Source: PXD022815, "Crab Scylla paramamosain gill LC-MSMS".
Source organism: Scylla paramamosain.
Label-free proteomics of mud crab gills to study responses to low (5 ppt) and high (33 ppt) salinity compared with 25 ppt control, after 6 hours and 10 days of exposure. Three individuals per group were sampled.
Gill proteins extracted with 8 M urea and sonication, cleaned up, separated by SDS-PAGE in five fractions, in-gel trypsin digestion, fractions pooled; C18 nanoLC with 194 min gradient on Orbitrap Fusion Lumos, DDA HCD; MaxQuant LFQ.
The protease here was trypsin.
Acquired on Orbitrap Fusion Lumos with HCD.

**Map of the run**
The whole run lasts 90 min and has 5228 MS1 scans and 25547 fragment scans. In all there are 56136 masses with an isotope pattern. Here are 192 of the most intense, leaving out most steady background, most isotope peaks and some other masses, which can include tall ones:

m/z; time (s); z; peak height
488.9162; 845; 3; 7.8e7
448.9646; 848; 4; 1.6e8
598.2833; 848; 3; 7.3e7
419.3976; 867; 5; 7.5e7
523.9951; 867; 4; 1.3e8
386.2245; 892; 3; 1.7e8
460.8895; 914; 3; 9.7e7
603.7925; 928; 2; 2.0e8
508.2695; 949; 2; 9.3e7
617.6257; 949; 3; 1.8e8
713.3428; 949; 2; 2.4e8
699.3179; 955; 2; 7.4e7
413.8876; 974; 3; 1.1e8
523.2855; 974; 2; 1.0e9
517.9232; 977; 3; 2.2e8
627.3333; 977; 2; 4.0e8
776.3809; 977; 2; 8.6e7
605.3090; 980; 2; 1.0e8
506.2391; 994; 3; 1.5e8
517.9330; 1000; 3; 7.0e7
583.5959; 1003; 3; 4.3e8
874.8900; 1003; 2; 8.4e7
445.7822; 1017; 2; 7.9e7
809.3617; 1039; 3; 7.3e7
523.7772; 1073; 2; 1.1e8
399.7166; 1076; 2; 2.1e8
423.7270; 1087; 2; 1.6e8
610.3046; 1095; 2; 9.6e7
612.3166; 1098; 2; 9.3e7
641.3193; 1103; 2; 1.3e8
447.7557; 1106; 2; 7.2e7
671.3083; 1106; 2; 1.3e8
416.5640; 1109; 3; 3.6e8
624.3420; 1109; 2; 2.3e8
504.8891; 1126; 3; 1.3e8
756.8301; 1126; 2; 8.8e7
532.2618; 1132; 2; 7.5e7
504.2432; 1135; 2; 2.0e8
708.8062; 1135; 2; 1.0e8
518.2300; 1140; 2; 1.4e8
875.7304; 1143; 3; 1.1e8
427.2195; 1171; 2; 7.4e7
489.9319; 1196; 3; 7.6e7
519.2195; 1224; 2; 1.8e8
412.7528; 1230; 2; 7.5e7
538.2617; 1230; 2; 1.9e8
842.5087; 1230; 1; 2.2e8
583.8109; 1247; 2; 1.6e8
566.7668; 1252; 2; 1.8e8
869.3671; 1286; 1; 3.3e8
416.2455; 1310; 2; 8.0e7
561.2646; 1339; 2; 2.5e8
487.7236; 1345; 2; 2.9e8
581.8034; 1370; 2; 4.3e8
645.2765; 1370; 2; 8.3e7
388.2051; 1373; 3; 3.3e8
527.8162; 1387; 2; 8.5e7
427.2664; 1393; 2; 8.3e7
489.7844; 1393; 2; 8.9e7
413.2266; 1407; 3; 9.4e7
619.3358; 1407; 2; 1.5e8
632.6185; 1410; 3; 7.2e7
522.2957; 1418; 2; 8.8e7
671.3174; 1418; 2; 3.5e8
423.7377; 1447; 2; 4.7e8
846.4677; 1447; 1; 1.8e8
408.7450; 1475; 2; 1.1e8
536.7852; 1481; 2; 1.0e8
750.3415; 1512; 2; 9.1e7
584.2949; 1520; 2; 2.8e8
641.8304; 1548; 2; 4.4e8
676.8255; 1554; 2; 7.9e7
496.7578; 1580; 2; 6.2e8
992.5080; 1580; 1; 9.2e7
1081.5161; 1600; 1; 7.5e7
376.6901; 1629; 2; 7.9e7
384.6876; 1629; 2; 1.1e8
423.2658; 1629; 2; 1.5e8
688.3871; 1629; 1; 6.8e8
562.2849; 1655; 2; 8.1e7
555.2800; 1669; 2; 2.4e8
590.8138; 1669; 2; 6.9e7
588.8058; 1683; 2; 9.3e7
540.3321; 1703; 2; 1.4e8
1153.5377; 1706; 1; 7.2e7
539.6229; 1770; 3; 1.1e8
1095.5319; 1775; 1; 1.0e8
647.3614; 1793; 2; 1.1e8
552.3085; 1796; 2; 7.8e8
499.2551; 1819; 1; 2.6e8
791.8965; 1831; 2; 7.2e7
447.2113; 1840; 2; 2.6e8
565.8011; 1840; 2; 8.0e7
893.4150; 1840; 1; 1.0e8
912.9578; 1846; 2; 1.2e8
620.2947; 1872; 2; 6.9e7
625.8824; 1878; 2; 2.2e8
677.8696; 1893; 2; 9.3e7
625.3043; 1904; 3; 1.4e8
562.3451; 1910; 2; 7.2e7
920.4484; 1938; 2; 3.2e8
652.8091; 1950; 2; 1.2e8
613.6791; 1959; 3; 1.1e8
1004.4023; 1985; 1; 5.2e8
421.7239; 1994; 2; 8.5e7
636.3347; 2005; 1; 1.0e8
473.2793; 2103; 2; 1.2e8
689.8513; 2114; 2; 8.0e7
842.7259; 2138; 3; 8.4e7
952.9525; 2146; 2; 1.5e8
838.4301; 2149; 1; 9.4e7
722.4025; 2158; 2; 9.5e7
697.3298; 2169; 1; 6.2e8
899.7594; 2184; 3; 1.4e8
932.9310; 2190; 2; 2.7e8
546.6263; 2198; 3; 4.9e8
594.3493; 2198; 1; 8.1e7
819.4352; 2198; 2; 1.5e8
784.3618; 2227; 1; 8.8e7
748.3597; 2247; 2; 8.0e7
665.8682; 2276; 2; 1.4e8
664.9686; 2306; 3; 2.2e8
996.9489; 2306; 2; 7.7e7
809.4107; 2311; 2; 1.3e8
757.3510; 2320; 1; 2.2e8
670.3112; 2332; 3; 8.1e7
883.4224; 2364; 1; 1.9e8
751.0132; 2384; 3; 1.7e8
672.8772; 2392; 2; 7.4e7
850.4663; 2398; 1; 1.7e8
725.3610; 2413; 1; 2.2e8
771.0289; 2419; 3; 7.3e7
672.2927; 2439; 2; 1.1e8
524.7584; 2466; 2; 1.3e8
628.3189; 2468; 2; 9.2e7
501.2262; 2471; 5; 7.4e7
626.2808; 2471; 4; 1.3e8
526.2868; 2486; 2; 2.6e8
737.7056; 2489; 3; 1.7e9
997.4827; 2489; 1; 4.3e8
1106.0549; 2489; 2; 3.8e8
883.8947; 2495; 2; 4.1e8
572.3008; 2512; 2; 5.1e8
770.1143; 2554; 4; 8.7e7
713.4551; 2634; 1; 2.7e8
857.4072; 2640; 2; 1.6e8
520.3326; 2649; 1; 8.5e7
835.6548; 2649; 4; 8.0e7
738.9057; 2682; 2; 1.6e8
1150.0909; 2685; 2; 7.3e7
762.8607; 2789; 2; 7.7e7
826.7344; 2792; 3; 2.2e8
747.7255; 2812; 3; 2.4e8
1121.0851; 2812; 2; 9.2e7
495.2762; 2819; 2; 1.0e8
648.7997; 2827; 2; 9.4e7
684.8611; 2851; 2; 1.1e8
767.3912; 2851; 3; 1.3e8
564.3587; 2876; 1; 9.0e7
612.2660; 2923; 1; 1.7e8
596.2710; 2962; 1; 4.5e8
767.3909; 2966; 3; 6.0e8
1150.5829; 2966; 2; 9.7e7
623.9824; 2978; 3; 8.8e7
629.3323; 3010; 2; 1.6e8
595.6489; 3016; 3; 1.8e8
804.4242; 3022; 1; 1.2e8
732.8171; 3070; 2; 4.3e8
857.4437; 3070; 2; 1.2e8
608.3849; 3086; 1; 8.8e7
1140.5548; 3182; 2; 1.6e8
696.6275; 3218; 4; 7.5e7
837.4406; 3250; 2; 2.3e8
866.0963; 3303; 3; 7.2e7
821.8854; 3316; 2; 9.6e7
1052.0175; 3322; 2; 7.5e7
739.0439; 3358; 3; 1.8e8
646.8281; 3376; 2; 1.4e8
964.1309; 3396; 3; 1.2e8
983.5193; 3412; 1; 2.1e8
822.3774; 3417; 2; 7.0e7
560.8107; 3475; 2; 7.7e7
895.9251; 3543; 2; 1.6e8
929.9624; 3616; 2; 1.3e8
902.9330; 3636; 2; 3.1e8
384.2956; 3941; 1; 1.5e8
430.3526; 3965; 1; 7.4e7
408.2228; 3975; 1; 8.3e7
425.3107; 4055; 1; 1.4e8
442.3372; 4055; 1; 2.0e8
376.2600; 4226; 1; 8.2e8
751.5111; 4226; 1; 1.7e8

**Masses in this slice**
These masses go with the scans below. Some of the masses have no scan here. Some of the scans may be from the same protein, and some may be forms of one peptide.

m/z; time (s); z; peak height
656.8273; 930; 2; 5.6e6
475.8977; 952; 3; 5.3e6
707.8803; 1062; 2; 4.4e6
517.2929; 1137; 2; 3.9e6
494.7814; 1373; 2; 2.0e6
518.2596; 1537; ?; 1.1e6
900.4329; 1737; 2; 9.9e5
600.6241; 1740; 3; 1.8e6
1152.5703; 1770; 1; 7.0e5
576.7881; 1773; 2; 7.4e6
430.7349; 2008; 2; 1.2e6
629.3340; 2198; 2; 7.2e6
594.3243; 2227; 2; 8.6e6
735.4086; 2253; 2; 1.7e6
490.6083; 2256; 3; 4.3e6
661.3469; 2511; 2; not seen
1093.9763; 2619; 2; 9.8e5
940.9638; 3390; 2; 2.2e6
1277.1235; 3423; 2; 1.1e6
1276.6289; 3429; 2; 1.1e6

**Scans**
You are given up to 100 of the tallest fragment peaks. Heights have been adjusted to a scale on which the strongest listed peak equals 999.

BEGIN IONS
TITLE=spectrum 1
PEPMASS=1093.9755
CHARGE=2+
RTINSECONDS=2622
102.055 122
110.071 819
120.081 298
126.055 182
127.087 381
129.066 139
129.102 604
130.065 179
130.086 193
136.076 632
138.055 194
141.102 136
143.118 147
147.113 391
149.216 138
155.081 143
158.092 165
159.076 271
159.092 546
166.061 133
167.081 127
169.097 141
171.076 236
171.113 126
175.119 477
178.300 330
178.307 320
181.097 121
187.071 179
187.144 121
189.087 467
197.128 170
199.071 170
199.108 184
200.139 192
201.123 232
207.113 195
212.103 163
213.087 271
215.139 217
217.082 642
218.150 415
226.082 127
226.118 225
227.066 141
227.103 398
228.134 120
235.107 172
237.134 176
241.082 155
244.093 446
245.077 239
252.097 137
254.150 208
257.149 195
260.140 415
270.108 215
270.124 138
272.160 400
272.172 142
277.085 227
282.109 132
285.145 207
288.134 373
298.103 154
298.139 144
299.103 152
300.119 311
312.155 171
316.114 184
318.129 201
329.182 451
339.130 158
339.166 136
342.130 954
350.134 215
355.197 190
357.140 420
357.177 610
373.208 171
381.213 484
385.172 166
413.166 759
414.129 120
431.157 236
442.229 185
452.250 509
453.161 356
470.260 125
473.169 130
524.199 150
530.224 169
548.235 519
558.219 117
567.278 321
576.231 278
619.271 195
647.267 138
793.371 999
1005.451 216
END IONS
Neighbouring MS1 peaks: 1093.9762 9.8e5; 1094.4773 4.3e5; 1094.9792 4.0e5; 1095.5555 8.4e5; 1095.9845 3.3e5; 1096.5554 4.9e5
Proposed sequence: SETGLTWEDVM[+15.9949]EPEDAYAK 90%
Source protein: Hemocytin (O3P69_017069, A0AAW0TU39)
Fragment matches: y7 = 793.371; int PED = 342.130; int PEDA = 413.166; b2 = 217.082; immonium Y = 136.076; y1-H2O = 129.102; immonium W = 159.092; y4 = 452.250; y3 = 381.213; a2 = 189.087; b4-H2O = 357.140; y2 = 218.150; int TGL = 272.160; y1 = 147.113; y5 = 567.278; b3-H2O = 300.119; int PEDAY = 576.231; int WED = 431.157; y2-NH3 = 201.123; y9-CH4SO = 1005.451; int DAY = 350.134; int TGL-H2O = 254.150; b3 = 318.129; y1-NH3 = 130.086; y2-H2O = 200.139; int EDA = 316.114; int TGLT = 373.208; b2-H2O = 199.071; int WEDV = 530.224; int EDA-H2O = 298.103; int PEDAYA = 647.267; immonium E = 102.055

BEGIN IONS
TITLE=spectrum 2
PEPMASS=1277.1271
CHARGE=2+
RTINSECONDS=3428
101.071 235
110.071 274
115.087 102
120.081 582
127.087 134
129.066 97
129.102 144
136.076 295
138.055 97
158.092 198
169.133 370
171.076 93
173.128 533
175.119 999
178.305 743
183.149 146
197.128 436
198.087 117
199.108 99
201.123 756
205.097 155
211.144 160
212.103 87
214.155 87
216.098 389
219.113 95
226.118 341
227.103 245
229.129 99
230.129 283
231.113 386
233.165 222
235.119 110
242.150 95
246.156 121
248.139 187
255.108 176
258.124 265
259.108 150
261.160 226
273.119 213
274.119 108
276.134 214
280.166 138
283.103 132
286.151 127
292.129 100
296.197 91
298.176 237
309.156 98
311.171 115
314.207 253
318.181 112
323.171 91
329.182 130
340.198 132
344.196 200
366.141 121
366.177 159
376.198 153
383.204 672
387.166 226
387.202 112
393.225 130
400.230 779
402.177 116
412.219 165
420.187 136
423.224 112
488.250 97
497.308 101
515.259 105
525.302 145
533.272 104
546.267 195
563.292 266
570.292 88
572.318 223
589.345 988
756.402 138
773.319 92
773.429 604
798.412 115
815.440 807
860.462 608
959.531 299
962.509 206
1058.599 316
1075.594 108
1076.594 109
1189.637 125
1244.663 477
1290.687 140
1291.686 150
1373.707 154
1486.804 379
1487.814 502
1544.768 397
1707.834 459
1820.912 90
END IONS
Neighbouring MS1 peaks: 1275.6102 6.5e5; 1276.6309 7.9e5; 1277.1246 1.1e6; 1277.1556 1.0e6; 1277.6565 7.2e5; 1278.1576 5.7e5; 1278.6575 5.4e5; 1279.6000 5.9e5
Proposed sequence: QFQGNTDSSTPVTNLFPEPVFAR picked at isotope +1 99%
Source protein: Hemocytin (O3P69_017069, A0AAW0TU39)
Fragment matches: y1 = 175.119; y5 = 589.345; y7 = 815.440; immonium F = 120.081; y13 isotope = 1487.814; y13 = 1486.804; b2-H2O = 258.124; int TPV = 298.176; a1 = 101.071; b3-NH3 = 387.166; y5-NH3 = 572.318; b2 = 276.134; int GNT = 273.119; y8 = 962.509; int PVF = 344.196; y1-NH3 = 158.092; a2 = 248.139; int GNT-H2O = 255.108; int PVTN = 412.219; a3 = 376.198; b2-NH3 = 259.108; y11 isotope = 1291.686; int PVTNL = 525.302; y11 = 1290.687; int TPV-H2O = 280.166; y3 = 393.225; int TNL = 329.182; y10 = 1189.637; y2 = 246.156; int TNL-H2O = 311.171; y7-NH3 = 798.412; int VFA = 318.181; int PEPV = 423.224; y9 isotope = 1076.594; y9 = 1075.594; y2-NH3 = 229.129; b7-H2O = 773.319; int PEPVF = 570.292

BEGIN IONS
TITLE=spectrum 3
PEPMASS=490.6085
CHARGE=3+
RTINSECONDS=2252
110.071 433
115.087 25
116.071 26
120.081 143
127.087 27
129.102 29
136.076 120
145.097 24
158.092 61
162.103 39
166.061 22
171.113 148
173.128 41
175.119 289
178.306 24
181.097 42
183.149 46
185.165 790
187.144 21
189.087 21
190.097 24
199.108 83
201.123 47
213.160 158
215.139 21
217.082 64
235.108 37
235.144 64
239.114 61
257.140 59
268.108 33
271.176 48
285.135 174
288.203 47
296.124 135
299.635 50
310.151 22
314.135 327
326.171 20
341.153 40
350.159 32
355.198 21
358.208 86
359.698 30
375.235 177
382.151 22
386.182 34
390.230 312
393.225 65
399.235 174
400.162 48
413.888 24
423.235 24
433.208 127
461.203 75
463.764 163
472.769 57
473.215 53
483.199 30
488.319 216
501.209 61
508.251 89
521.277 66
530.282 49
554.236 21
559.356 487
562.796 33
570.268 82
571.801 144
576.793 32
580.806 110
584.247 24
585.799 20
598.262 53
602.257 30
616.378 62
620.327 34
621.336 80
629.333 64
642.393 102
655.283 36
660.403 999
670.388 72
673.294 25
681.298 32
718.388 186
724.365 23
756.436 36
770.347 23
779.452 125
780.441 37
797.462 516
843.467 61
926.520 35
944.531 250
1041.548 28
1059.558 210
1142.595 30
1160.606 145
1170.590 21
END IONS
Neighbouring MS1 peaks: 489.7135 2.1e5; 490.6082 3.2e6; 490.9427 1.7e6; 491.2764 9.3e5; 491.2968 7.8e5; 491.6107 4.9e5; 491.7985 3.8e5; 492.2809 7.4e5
Proposed sequence: IVPTDFHTAISLR 99%
Source protein: Hemocytin (O3P69_017069, A0AAW0TU39)
Fragment matches: y6 = 660.403; a2 = 185.165; y7 = 797.462; y5 = 559.356; immonium H = 110.071; int PTD = 314.135; y7-H2O++ = 390.230; y1 = 175.119; y8 = 944.531; y4 = 488.319; y9 = 1059.558; y3 = 375.235; int FH = 285.135; y7++ = 399.235; y8-H2O++ = 463.764; b2 = 213.160; int PT-CO = 171.113; y10 = 1160.606; y10-H2O++ = 571.801; immonium F = 120.081; int PTD-H2O = 296.124; y7-H2O = 779.452; y10++ = 580.806; y6-H2O = 642.393; y3-NH3 = 358.208; int PT = 199.108; int PTDF = 461.203; y9-H2O++ = 521.277; int TD = 217.082; y11++ = 629.333; int HT = 239.114; y1-NH3 = 158.092; int TDFH = 501.209; int FH-CO = 257.140; y8++ = 472.769; int PTDFH = 598.262; y9++ = 530.282; y2-NH3 = 271.176; int DFH = 400.162; y2 = 288.203; int IS = 201.123; int PT-H2O = 181.097; int IS-CO = 173.128; y7-NH3 = 780.441; y8-H2O = 926.520; int FHT = 386.182; y11-H2O++ = 620.327; y10-H2O = 1142.595; y9-H2O = 1041.548; int HTAI = 423.235; int HTA = 310.151; int TD-CO = 189.087

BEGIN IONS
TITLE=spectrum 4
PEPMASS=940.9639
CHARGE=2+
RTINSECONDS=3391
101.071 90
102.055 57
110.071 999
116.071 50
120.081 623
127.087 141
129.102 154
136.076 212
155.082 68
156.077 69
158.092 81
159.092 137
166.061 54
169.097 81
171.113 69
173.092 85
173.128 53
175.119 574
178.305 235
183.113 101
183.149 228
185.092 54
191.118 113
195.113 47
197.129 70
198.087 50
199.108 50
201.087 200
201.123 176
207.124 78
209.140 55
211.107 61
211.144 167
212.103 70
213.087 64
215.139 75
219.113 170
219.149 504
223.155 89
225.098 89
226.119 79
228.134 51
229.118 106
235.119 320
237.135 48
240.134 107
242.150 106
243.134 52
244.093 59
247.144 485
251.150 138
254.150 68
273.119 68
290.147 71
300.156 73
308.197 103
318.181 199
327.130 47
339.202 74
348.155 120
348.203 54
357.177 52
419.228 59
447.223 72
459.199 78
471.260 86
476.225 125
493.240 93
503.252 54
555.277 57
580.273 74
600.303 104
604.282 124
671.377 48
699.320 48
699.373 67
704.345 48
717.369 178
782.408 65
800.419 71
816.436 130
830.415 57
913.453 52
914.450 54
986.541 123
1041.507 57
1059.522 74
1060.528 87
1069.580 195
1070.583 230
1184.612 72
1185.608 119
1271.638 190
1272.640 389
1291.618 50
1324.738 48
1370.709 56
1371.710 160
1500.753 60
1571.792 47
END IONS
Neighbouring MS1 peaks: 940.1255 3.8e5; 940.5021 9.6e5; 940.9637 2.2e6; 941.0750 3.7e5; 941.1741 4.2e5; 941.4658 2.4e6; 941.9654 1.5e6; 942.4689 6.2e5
Proposed sequence: VFAEVSDM[+15.9949]GLVLQWDR 99%
Source protein: Hemocytin (O3P69_017069, A0AAW0TU39)
Fragment matches: immonium F = 120.081; y1 = 175.119; a2 = 219.149; b2 = 247.144; y9-CH4SO isotope = 1070.583; b3 = 318.181; y9-CH4SO = 1069.580; y11-CH4SO = 1271.638; y5 = 717.369; immonium W = 159.092; y6 = 816.436; y3 = 476.225; y4 = 604.282; y8 = 986.541; int FAE = 348.155; immonium Q = 101.071; y1-NH3 = 158.092; y3-NH3 = 459.199; int AEV = 300.156; b4 = 447.223; y10-CH4SO = 1184.612; y2 = 290.147; y2-NH3 = 273.119; a4 = 419.228; immonium E = 102.055; y12-CH4SO = 1370.709

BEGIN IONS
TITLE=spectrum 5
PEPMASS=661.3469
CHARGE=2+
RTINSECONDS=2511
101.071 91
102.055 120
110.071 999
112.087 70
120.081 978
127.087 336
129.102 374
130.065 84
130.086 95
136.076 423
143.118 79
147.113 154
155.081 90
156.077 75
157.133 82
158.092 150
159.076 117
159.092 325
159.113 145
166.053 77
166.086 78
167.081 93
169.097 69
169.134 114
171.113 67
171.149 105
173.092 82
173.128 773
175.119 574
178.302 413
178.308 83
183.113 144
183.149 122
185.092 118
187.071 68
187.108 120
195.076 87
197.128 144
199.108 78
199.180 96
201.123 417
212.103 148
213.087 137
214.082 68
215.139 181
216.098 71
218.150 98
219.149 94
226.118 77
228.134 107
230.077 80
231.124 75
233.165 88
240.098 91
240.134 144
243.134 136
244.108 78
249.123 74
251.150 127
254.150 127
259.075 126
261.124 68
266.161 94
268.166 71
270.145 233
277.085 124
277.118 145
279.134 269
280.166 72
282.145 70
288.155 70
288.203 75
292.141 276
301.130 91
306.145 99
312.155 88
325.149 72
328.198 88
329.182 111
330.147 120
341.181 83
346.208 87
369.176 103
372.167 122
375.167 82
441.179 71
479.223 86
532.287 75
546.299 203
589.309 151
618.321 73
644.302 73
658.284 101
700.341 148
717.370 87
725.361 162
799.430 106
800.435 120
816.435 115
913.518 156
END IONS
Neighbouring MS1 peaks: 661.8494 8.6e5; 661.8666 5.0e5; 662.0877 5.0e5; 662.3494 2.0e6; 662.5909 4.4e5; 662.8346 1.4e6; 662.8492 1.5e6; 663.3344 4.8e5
Proposed sequence: SLSAFVQGWQAK 99%
Source protein: Hemocytin (O3P69_017069, A0AAW0TU39)
Fragment matches: immonium F = 120.081; a2 = 173.128; b2 = 201.123; y1-H2O = 129.102; immonium W = 159.092; b3-H2O = 270.145; y1 = 147.113; y5 = 589.309; y6-NH3 = 700.341; b2-H2O = 183.113; int QGW = 372.167; y7 = 816.435; y3-NH3 = 329.182; int SAF = 306.145; y2 = 218.150; y1-NH3 = 130.086; immonium Q = 101.071; y3-H2O = 328.198; y3 = 346.208; y6 = 717.370; b4-H2O = 341.181; y4 = 532.287; b3 = 288.155

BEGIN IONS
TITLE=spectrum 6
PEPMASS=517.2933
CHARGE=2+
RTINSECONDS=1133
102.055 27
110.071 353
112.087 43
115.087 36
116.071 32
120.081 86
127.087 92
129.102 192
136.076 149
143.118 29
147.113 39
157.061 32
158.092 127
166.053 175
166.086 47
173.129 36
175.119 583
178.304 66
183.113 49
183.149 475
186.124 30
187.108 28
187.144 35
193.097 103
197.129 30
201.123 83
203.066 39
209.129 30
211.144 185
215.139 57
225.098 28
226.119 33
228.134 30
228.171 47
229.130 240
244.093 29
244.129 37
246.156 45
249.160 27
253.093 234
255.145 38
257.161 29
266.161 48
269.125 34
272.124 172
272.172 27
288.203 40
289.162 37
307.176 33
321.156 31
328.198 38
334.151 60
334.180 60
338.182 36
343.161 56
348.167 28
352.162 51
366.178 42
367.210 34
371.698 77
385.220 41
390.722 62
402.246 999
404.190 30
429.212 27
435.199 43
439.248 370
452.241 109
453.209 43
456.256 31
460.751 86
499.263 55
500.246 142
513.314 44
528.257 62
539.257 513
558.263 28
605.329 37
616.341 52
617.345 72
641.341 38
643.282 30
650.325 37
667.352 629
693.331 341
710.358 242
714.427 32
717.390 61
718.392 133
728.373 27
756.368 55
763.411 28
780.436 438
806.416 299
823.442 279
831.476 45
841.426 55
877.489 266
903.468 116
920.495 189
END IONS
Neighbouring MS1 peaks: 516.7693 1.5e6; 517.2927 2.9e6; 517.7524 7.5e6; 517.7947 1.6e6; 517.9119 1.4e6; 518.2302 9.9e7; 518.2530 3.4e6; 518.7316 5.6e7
Proposed sequence: [+43.0058]-IPLKSNYR 70% or IPLK[+43.0058]SNYR 5% or another sequence or form 25%
The fragments leave the site open.
Source protein: Hemocytin (O3P69_017069, A0AAW0TU39), if the peptide is right
Fragment matches under the best match: y5 = 667.352; y1 = 175.119; y4 = 539.257; y6 = 780.436; y7++ = 439.248; y7 = 877.489; a1 = 129.102; immonium Y = 136.076; y1-NH3 = 158.092; y6++ = 390.722; y5++ = 334.180; immonium R-NH3 = 112.087; y3-NH3 = 435.199; y5-NH3 = 650.325; y2 = 338.182; y2-NH3 = 321.156; y6-NH3 = 763.411

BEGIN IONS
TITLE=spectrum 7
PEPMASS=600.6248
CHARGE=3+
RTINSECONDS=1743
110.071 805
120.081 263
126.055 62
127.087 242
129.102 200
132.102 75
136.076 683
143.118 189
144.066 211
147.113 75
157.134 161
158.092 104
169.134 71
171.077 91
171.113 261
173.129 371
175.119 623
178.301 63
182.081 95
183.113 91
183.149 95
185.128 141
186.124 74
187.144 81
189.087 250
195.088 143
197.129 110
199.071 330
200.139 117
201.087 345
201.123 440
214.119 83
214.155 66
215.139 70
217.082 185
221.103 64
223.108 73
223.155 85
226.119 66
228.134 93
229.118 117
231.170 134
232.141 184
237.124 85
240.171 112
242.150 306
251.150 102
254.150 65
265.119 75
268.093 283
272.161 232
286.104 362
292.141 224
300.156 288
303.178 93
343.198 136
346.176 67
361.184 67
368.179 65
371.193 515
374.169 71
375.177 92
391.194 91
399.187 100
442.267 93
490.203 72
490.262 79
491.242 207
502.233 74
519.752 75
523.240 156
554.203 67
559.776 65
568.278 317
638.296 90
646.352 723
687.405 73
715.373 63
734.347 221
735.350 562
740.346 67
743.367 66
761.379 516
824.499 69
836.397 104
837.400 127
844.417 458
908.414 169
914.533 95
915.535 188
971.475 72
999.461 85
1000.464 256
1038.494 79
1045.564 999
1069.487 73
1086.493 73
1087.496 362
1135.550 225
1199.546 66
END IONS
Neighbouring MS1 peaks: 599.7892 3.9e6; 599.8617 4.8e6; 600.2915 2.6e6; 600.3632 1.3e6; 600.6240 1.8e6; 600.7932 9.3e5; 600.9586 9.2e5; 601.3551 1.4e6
Proposed sequence: DTSLAIPGHM[+15.9949]N[+0.9840]GVVSER 98%
Source protein: Hemocytin (O3P69_017069, A0AAW0TU39)
Fragment matches: immonium H = 110.071; y6 = 646.352; y1 = 175.119; y7 = 761.379; int N[+0.9840]GVV = 371.193; y8-CH4SO = 844.417; b3-H2O = 286.104; b2-H2O = 199.071; a2 = 189.087; int SLA = 272.161; y11-CH4SO = 1135.550; int PGH = 292.141; y9-CH4SO++ = 491.242; b2 = 217.082; y8 = 908.414; y9++ = 523.240; int GVVS = 343.198; y1-NH3 = 158.092; b4-H2O = 399.187; y3 = 391.194; y4-NH3++ = 237.124; y10-CH4SO = 1038.494; y4 = 490.262; y3-NH3 = 374.169; b15-NH3++ = 740.346; int PGHM[+15.9949]N[+0.9840] = 554.203; y7-H2O = 743.367; y11 = 1199.546; int SLA-H2O = 254.150

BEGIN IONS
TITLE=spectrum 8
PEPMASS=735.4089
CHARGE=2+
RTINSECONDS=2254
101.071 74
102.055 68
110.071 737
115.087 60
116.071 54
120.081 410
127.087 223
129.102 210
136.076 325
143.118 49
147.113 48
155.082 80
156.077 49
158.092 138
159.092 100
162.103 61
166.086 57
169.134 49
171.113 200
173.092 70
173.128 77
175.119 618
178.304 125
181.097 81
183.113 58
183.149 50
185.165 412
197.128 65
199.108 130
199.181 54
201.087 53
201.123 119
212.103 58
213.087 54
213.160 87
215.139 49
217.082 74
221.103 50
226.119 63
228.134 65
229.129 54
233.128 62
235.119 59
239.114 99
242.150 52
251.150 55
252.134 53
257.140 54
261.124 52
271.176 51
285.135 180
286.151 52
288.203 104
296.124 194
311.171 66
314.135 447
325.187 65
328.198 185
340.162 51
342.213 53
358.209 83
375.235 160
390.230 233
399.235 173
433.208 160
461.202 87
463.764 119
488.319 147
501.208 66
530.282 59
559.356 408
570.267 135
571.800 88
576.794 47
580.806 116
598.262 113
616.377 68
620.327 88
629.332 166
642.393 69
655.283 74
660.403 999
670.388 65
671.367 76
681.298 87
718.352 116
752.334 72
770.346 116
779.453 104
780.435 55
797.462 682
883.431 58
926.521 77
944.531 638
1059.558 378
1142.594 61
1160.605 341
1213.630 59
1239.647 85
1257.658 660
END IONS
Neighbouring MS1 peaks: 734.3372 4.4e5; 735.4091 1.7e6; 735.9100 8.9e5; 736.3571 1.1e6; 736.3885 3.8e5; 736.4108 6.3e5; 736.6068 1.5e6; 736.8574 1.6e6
The same neutral mass as scan 3, in a different charge state and at about the same time. The peaks in common include that scan's y7, y7++, y8, y9, y9++, y10, y10++ and y11++.
Proposed sequence: IVPTDFHTAISLR 99%
Source protein: Hemocytin (O3P69_017069, A0AAW0TU39)
Fragment matches: y6 = 660.403; immonium H = 110.071; y7 = 797.462; y11 = 1257.658; y8 = 944.531; y1 = 175.119; int PTD = 314.135; a2 = 185.165; immonium F = 120.081; y5 = 559.356; y9 = 1059.558; y10 = 1160.605; y7-H2O++ = 390.230; int PT-CO = 171.113; int PTD-H2O = 296.124; int FH = 285.135; y7++ = 399.235; y11++ = 629.332; y3 = 375.235; y4 = 488.319; y1-NH3 = 158.092; int PT = 199.108; y8-H2O++ = 463.764; int IS = 201.123; y10++ = 580.806; int PTDFH = 598.262; y2 = 288.203; y7-H2O = 779.453; int HT = 239.114; y10-H2O++ = 571.800; y11-H2O++ = 620.327; int PTDF = 461.202; b2 = 213.160; y11-H2O = 1239.647; y3-NH3 = 358.209; int PT-H2O = 181.097; int TA-H2O = 155.082; int IS-CO = 173.128; y8-H2O = 926.521; int TD = 217.082; int TA = 173.092; y6-H2O = 642.393; int TDFH = 501.208; int VP = 197.128; y10-H2O = 1142.594; y9++ = 530.282; int IS-H2O = 183.113; y7-NH3 = 780.435; int FH-CO = 257.140; y2-NH3 = 271.176; int HT-H2O = 221.103; int VP-CO = 169.134

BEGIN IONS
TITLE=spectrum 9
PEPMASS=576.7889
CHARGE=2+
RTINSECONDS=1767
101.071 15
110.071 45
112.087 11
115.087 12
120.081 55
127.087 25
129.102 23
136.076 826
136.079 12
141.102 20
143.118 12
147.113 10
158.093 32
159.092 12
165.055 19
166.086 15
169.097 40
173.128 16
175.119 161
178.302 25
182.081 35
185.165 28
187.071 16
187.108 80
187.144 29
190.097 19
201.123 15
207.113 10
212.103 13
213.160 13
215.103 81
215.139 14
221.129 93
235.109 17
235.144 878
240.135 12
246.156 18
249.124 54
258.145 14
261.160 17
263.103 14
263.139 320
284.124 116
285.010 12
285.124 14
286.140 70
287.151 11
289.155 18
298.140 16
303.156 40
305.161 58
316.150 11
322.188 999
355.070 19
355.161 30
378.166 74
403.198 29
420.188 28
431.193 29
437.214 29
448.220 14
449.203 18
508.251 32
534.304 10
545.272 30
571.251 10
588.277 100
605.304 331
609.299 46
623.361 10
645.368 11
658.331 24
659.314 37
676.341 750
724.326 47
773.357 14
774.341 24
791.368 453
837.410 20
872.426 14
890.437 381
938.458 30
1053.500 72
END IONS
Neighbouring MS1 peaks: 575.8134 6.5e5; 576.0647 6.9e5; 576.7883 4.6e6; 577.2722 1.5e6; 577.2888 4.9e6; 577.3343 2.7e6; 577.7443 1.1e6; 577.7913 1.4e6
Proposed sequence: VYVDAPADFR 99%
Source protein: Hemocytin (O3P69_017069, A0AAW0TU39)
Fragment matches: y2 = 322.188; a2 = 235.144; immonium Y = 136.076; y6 = 676.341; y7 = 791.368; y8 = 890.437; y5 = 605.304; b2 = 263.139; y1 = 175.119; int DAP = 284.124; y5-NH3 = 588.277; int VD = 215.103; int VD-CO = 187.108; int YVD = 378.166; y9 = 1053.500; int VDA = 286.140; y2-NH3 = 305.161; immonium F = 120.081; y5++ = 303.156; int AP = 169.097; y6-NH3 = 659.314; y1-NH3 = 158.093; y4 = 508.251; int DAPA = 355.161; y3 = 437.214; int PADF = 431.193; y3-NH3 = 420.188; y7-NH3 = 774.341; y6-H2O = 658.331; int AP-CO = 141.102; int YVDA = 449.203; int DF-CO = 235.109; int DA = 187.071; y8-H2O = 872.426; int DF = 263.103; y7-H2O = 773.357; int APA = 240.135; immonium R-NH3 = 112.087

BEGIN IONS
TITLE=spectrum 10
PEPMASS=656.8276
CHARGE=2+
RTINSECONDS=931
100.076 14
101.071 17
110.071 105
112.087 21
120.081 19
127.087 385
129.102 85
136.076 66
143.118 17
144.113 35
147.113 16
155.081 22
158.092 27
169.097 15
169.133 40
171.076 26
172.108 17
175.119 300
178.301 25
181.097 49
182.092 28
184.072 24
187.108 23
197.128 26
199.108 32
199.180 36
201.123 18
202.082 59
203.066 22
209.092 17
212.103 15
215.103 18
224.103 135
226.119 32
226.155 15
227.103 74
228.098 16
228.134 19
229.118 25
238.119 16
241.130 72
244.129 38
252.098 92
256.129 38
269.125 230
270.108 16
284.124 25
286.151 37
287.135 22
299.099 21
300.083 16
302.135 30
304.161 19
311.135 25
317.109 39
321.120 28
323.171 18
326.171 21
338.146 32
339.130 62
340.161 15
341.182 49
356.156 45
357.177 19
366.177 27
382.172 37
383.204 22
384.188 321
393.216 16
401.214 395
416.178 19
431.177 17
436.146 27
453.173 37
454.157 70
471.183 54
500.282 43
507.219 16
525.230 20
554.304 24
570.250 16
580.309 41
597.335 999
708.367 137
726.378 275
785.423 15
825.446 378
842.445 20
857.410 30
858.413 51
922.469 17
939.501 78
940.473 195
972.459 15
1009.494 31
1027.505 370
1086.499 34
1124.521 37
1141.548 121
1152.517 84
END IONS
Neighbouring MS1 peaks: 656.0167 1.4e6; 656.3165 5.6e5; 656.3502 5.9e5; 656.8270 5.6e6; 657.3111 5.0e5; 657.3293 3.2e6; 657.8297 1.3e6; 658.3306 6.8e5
Proposed sequence: [+43.0058]-KNSDVEPVPER 65% or K[+43.0058]NSDVEPVPER 25%
The fragments leave the site open.
Source protein: Hemocytin (O3P69_017069, A0AAW0TU39)
Fragment matches under the best match: y5 = 597.335; y3 = 401.214; y7 = 825.446; y9 = 1027.505; y3-NH3 = 384.188; y1 = 175.119; y6 = 726.378; b2-NH3 = 269.125; y8 = 940.473; y6-H2O = 708.367; y10 = 1141.548; int EP = 227.103; int NS = 202.082; b4-NH3 = 471.183; b3-NH3 = 356.156; y4 = 500.282; y5-NH3 = 580.309; int PV-CO = 169.133; int NSD = 317.109; y10-NH3 = 1124.521; b2 = 286.151; a1 = 144.113; int EP-CO = 199.108; b9 = 1009.494; int SDV = 302.135; y1-NH3 = 158.092; int PV = 197.128; int SDV-H2O = 284.124; int VE = 229.118; int NS-H2O = 184.072; int DV-CO = 187.108; y2-NH3 = 287.135; int SD = 203.066; y3-H2O = 383.204; int NSD-H2O = 299.099; immonium R-NH3 = 112.087; int VEP = 326.171; y2 = 304.161; int NSDV = 416.178; int DV = 215.103; int VE-CO = 201.123; y8-H2O = 922.469; int EP-H2O = 209.092; int SDVE = 431.177; b1 = 172.108; b5-NH3 = 570.250

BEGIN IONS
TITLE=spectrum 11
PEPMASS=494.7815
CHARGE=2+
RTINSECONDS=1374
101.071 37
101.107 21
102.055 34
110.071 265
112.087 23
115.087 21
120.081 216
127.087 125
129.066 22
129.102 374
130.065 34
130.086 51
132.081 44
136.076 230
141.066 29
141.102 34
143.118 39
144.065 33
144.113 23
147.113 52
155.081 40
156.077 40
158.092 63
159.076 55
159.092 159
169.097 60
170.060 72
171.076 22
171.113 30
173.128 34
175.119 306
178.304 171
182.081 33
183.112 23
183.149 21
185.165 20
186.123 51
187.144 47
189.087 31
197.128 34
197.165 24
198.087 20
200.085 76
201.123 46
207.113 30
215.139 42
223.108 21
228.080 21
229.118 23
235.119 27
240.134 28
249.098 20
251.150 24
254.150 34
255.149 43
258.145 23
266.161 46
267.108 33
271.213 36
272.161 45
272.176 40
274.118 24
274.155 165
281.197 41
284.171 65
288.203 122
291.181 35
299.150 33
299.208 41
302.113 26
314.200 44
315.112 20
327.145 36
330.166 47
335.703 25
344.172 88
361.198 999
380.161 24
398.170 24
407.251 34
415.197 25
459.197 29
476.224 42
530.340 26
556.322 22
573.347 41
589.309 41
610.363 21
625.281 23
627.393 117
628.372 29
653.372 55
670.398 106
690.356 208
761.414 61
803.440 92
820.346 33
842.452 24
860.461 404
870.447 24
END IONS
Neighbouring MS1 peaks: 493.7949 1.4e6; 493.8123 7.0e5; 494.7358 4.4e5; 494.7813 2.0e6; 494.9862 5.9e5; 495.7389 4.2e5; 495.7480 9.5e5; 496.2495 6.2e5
Proposed sequence: KGITIDWR 99%
Source protein: Hemocytin (O3P69_017069, A0AAW0TU39)
Fragment matches: y2 = 361.198; y7 = 860.461; y1 = 175.119; y5 = 690.356; immonium W = 159.092; y6 = 803.440; y2-NH3 = 344.172; y1-NH3 = 158.092; b2-NH3 = 169.097; b2 = 186.123; int TID = 330.166; int GIT = 272.161; y3 = 476.224; b3 = 299.208; y4 = 589.309; b3-H2O = 281.197; a3 = 271.213; int GIT-H2O = 254.150; b6 = 628.372; y3-NH3 = 459.197; int IDW = 415.197; y7-H2O = 842.452; immonium R-NH3 = 112.087; a1 = 101.107

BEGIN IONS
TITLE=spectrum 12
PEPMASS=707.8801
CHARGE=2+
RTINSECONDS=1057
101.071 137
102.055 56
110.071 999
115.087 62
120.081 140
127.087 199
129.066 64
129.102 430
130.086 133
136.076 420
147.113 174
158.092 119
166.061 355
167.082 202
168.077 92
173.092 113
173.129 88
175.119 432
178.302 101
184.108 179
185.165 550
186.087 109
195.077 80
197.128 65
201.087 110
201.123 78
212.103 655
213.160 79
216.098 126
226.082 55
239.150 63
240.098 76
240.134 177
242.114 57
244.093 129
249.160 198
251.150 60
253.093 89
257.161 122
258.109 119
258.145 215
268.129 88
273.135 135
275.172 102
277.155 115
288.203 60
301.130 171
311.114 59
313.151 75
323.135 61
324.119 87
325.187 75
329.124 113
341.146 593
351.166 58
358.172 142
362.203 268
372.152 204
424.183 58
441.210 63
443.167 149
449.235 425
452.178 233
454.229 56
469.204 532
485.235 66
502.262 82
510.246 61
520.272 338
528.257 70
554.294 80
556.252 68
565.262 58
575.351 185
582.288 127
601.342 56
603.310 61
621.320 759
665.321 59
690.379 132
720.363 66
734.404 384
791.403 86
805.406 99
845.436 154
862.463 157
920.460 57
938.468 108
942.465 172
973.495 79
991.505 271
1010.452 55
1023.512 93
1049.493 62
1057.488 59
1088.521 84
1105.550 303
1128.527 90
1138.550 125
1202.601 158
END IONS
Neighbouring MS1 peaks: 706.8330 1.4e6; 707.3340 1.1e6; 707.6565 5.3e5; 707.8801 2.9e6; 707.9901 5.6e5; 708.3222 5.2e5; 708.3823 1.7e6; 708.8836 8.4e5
Proposed sequence: VIPNEQITASSQK 99%
Source protein: Hemocytin (O3P69_017069, A0AAW0TU39)
Fragment matches: y6 = 621.320; int PNE = 341.146; a2 = 185.165; int PNEQ = 469.204; y1-H2O = 129.102; y4 = 449.235; y7 = 734.404; y5 = 520.272; y10 = 1105.550; y9 = 991.505; y3 = 362.203; y2-NH3 = 258.145; int NEQ = 372.152; y1 = 147.113; y11 = 1202.601; y8 = 862.463; y8-NH3 = 845.436; immonium Q = 101.071; y1-NH3 = 130.086; int PNEQI = 582.288; y2-H2O = 257.161; y2 = 275.172; y10-NH3 = 1088.521; y5-H2O = 502.262; b2 = 213.160; y9-H2O = 973.495; int IPN = 325.187; int NEQI = 485.235; int PNE-H2O = 323.135; y6-H2O = 603.310; immonium E = 102.055; int IPNE = 454.229

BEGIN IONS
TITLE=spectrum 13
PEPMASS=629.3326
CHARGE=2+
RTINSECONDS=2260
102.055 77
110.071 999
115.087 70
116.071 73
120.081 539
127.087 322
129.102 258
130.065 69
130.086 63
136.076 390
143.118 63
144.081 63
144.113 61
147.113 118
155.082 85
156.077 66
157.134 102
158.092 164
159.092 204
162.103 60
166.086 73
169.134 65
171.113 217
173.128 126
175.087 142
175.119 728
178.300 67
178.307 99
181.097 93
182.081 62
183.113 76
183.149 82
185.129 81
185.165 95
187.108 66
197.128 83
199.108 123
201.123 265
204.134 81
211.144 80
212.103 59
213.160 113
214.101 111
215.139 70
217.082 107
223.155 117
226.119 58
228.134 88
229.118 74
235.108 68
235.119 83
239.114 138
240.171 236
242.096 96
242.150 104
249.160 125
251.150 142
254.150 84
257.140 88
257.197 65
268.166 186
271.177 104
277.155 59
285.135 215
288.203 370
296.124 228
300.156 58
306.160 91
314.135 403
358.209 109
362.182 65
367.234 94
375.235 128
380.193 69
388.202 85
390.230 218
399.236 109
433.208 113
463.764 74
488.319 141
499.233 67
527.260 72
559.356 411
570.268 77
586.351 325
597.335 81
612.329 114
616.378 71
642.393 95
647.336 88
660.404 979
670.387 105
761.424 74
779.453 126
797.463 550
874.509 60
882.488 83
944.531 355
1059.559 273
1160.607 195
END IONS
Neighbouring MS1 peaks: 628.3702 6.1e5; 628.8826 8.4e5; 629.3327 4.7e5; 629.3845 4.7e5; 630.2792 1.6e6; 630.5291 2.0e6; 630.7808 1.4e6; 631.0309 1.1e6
Compared with scan 8, this peptide measures about 212.15 Da lighter. Shared peaks include that scan's y4, y5, y6, y7, y7++, y8, y9 and y10.
Proposed sequence: PTDFHTAISLR 99%
Source protein: Hemocytin (O3P69_017069, A0AAW0TU39)
Fragment matches: immonium H = 110.071; y6 = 660.404; y1 = 175.119; y7 = 797.463; immonium F = 120.081; y5 = 559.356; b3 = 314.135; y2 = 288.203; y8 = 944.531; y9 = 1059.559; int IS = 201.123; b3-H2O = 296.124; y7-H2O++ = 390.230; a2 = 171.113; int FH = 285.135; y10 = 1160.607; y1-NH3 = 158.092; y4 = 488.319; int HT = 239.114; y3 = 375.235; y7-H2O = 779.453; int IS-CO = 173.128; b2 = 199.108; y7++ = 399.236; y3-NH3 = 358.209; int TD = 217.082; y2-NH3 = 271.177; int AI-CO = 157.134; y6-H2O = 642.393; b2-H2O = 181.097; int FH-CO = 257.140; int AI = 185.129; int IS-H2O = 183.113; y8-H2O++ = 463.764

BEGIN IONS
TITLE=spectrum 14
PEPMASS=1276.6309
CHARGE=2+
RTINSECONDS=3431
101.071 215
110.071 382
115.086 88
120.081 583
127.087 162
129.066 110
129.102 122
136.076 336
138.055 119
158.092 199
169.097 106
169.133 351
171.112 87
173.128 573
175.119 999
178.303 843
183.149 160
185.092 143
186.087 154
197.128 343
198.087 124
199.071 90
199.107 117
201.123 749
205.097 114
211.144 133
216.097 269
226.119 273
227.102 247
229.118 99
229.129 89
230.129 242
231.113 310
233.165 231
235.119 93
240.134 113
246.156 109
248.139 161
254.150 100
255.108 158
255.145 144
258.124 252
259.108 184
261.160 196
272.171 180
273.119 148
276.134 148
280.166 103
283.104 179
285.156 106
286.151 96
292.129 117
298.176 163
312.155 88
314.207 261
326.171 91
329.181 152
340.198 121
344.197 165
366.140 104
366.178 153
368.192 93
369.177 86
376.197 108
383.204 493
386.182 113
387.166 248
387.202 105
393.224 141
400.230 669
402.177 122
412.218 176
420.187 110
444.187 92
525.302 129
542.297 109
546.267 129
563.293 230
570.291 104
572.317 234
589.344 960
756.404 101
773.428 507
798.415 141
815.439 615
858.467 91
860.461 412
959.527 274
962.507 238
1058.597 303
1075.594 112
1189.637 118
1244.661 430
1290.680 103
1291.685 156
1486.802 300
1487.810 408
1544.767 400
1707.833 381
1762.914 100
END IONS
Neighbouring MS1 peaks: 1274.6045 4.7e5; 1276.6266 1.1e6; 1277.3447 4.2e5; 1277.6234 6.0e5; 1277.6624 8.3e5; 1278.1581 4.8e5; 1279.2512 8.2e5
Proposed sequence: QFQGNTDSSTPVTNLFPEPVFAR 90%
Source protein: Hemocytin (O3P69_017069, A0AAW0TU39)
Fragment matches: y1 = 175.119; y5 = 589.344; y7 = 815.439; immonium F = 120.081; y13 isotope = 1487.810; y13 = 1486.802; b2-H2O = 258.124; b3-NH3 = 387.166; y8 = 962.507; y5-NH3 = 572.317; a1 = 101.071; y1-NH3 = 158.092; b2-NH3 = 259.108; int PVTN = 412.218; int PVF = 344.197; int TPV = 298.176; a2 = 248.139; int GNT-H2O = 255.108; y11 isotope = 1291.685; int TNL = 329.181; b2 = 276.134; int GNT = 273.119; y7-NH3 = 798.415; y3 = 393.224; int PVTNL = 525.302; y10 = 1189.637; b3-H2O = 386.182; y9 = 1075.594; y2 = 246.156; a3 = 376.197; int PEPVF = 570.291; int TPV-H2O = 280.166; y11 = 1290.680; b4-NH3 = 444.187; int EPV = 326.171; y2-NH3 = 229.129

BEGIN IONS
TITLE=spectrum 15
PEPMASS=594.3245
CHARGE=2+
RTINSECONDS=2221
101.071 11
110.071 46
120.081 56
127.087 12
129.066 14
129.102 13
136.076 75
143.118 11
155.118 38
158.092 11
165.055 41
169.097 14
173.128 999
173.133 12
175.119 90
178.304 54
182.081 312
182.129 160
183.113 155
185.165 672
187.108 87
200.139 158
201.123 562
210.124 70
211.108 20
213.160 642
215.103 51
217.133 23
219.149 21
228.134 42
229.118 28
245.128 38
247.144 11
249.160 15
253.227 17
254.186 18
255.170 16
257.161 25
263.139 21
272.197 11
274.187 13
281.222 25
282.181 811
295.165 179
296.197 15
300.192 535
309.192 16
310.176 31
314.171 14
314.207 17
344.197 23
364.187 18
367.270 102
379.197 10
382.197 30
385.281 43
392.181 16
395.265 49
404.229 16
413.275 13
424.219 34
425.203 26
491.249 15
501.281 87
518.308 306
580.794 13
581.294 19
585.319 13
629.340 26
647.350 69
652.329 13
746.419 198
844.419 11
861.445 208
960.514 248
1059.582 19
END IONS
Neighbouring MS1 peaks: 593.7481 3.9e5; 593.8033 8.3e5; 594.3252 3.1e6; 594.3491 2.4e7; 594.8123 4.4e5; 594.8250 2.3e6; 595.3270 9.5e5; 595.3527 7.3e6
Proposed sequence: QVVDVEPFVR 99%
Source protein: Hemocytin (O3P69_017069, A0AAW0TU39)
Fragment matches: y4 = 518.308; y8 = 960.514; y7 = 861.445; y6 = 746.419; a2 = 200.139; y1 = 175.119; y4-NH3 = 501.281; b2-H2O = 210.124; y5 = 647.350; immonium F = 120.081; b2 = 228.134; b4-H2O = 424.219; b3-NH3 = 310.176; b4-NH3 = 425.203; y5-H2O = 629.340; y2-NH3 = 257.161; int PFV = 344.197; b2-NH3 = 211.108; y9 = 1059.582; b3-H2O = 309.192; y3-NH3 = 404.229; int VVD = 314.171; precursor-H2O++ = 585.319; b6-H2O = 652.329; y2 = 274.187; a1 = 101.071; y7-NH3 = 844.419; y1-NH3 = 158.092

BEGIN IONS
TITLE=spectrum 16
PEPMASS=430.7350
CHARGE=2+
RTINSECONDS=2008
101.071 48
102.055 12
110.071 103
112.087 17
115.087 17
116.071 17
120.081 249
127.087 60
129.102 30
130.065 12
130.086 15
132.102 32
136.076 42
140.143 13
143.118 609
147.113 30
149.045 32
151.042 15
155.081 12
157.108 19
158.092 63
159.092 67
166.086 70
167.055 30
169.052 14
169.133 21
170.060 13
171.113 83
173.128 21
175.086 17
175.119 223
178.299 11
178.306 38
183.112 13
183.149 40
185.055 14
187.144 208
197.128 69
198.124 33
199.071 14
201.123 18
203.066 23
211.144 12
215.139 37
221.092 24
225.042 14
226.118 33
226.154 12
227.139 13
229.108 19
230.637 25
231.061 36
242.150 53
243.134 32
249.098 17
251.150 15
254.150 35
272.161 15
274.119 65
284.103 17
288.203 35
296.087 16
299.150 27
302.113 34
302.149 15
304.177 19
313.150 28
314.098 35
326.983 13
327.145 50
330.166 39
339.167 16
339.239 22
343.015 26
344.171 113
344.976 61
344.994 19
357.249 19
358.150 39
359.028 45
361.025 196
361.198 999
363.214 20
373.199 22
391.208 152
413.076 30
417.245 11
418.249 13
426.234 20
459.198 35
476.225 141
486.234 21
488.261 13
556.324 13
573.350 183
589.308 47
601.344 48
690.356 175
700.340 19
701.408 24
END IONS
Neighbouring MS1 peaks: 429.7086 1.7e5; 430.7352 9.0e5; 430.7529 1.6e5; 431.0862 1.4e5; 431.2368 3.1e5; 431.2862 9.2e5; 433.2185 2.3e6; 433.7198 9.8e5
Compared with scan 11, the neutral mass is about 128.09 Da lighter. Recurring here: scan 11's y1, y2, y3, y4 and y5. Moved by the same mass: that scan's b3 to 171.113 (b2 here).
Proposed sequence: GITIDWR 80% or another sequence or form 20%
Source protein: Hemocytin (O3P69_017069, A0AAW0TU39), if the peptide is right
Fragment matches: y2 = 361.198; a2 = 143.118; y1 = 175.119; int IT-CO = 187.144; y5 = 690.356; y3 = 476.225; y2-NH3 = 344.171; b2 = 171.113; int IT-H2O = 197.128; immonium W = 159.092; int DW-CO = 274.119; y1-NH3 = 158.092; y4 = 589.308; int TID = 330.166; int IT = 215.139; y3-NH3 = 459.198; b3-H2O = 254.150; int DW = 302.113; y1-H2O = 157.108; immonium R-NH3 = 112.087; b3 = 272.161

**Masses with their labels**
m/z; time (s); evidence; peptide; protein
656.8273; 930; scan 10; [+43.0058]-KNSDVEPVPER (site uncertain); Hemocytin (A0AAW0TU39)
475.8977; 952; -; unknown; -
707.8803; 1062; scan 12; VIPNEQITASSQK; Hemocytin (A0AAW0TU39)
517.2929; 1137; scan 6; [+43.0058]-IPLKSNYR (uncertain); Hemocytin (A0AAW0TU39), if the peptide is right
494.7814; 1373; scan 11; KGITIDWR; Hemocytin (A0AAW0TU39)
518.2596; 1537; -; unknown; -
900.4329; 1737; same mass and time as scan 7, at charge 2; DTSLAIPGHM[+15.9949]N[+0.9840]GVVSER; Hemocytin (A0AAW0TU39)
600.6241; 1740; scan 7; DTSLAIPGHM[+15.9949]N[+0.9840]GVVSER; Hemocytin (A0AAW0TU39)
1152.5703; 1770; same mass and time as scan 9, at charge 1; VYVDAPADFR; Hemocytin (A0AAW0TU39)
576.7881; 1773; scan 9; VYVDAPADFR; Hemocytin (A0AAW0TU39)
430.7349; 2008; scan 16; GITIDWR (uncertain); Hemocytin (A0AAW0TU39), if the peptide is right
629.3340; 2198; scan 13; PTDFHTAISLR; Hemocytin (A0AAW0TU39)
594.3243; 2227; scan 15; QVVDVEPFVR; Hemocytin (A0AAW0TU39)
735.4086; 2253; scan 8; IVPTDFHTAISLR; Hemocytin (A0AAW0TU39)
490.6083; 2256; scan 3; IVPTDFHTAISLR; Hemocytin (A0AAW0TU39)
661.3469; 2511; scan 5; SLSAFVQGWQAK; Hemocytin (A0AAW0TU39)
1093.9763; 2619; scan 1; SETGLTWEDVM[+15.9949]EPEDAYAK; Hemocytin (A0AAW0TU39)
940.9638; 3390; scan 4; VFAEVSDM[+15.9949]GLVLQWDR; Hemocytin (A0AAW0TU39)
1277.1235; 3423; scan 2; QFQGNTDSSTPVTNLFPEPVFAR picked at isotope +1; Hemocytin (A0AAW0TU39)
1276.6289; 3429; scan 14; QFQGNTDSSTPVTNLFPEPVFAR; Hemocytin (A0AAW0TU39)

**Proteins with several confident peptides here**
- Scans 1, 2, 3, 4, 5, 7, 8, 9, 10, 11, 12, 13, 14 and 15: 12 peptides of Hemocytin (O3P69_017069, A0AAW0TU39). These scans cover residues 789-805, 866-877, 920-929, 1199-1208, 1329-1336, 1643-1658, 1974-1984, 2189-2201, 2269-2310 and 2314-2326 of its 5471 residues. Scans 6 and 16 may belong here too.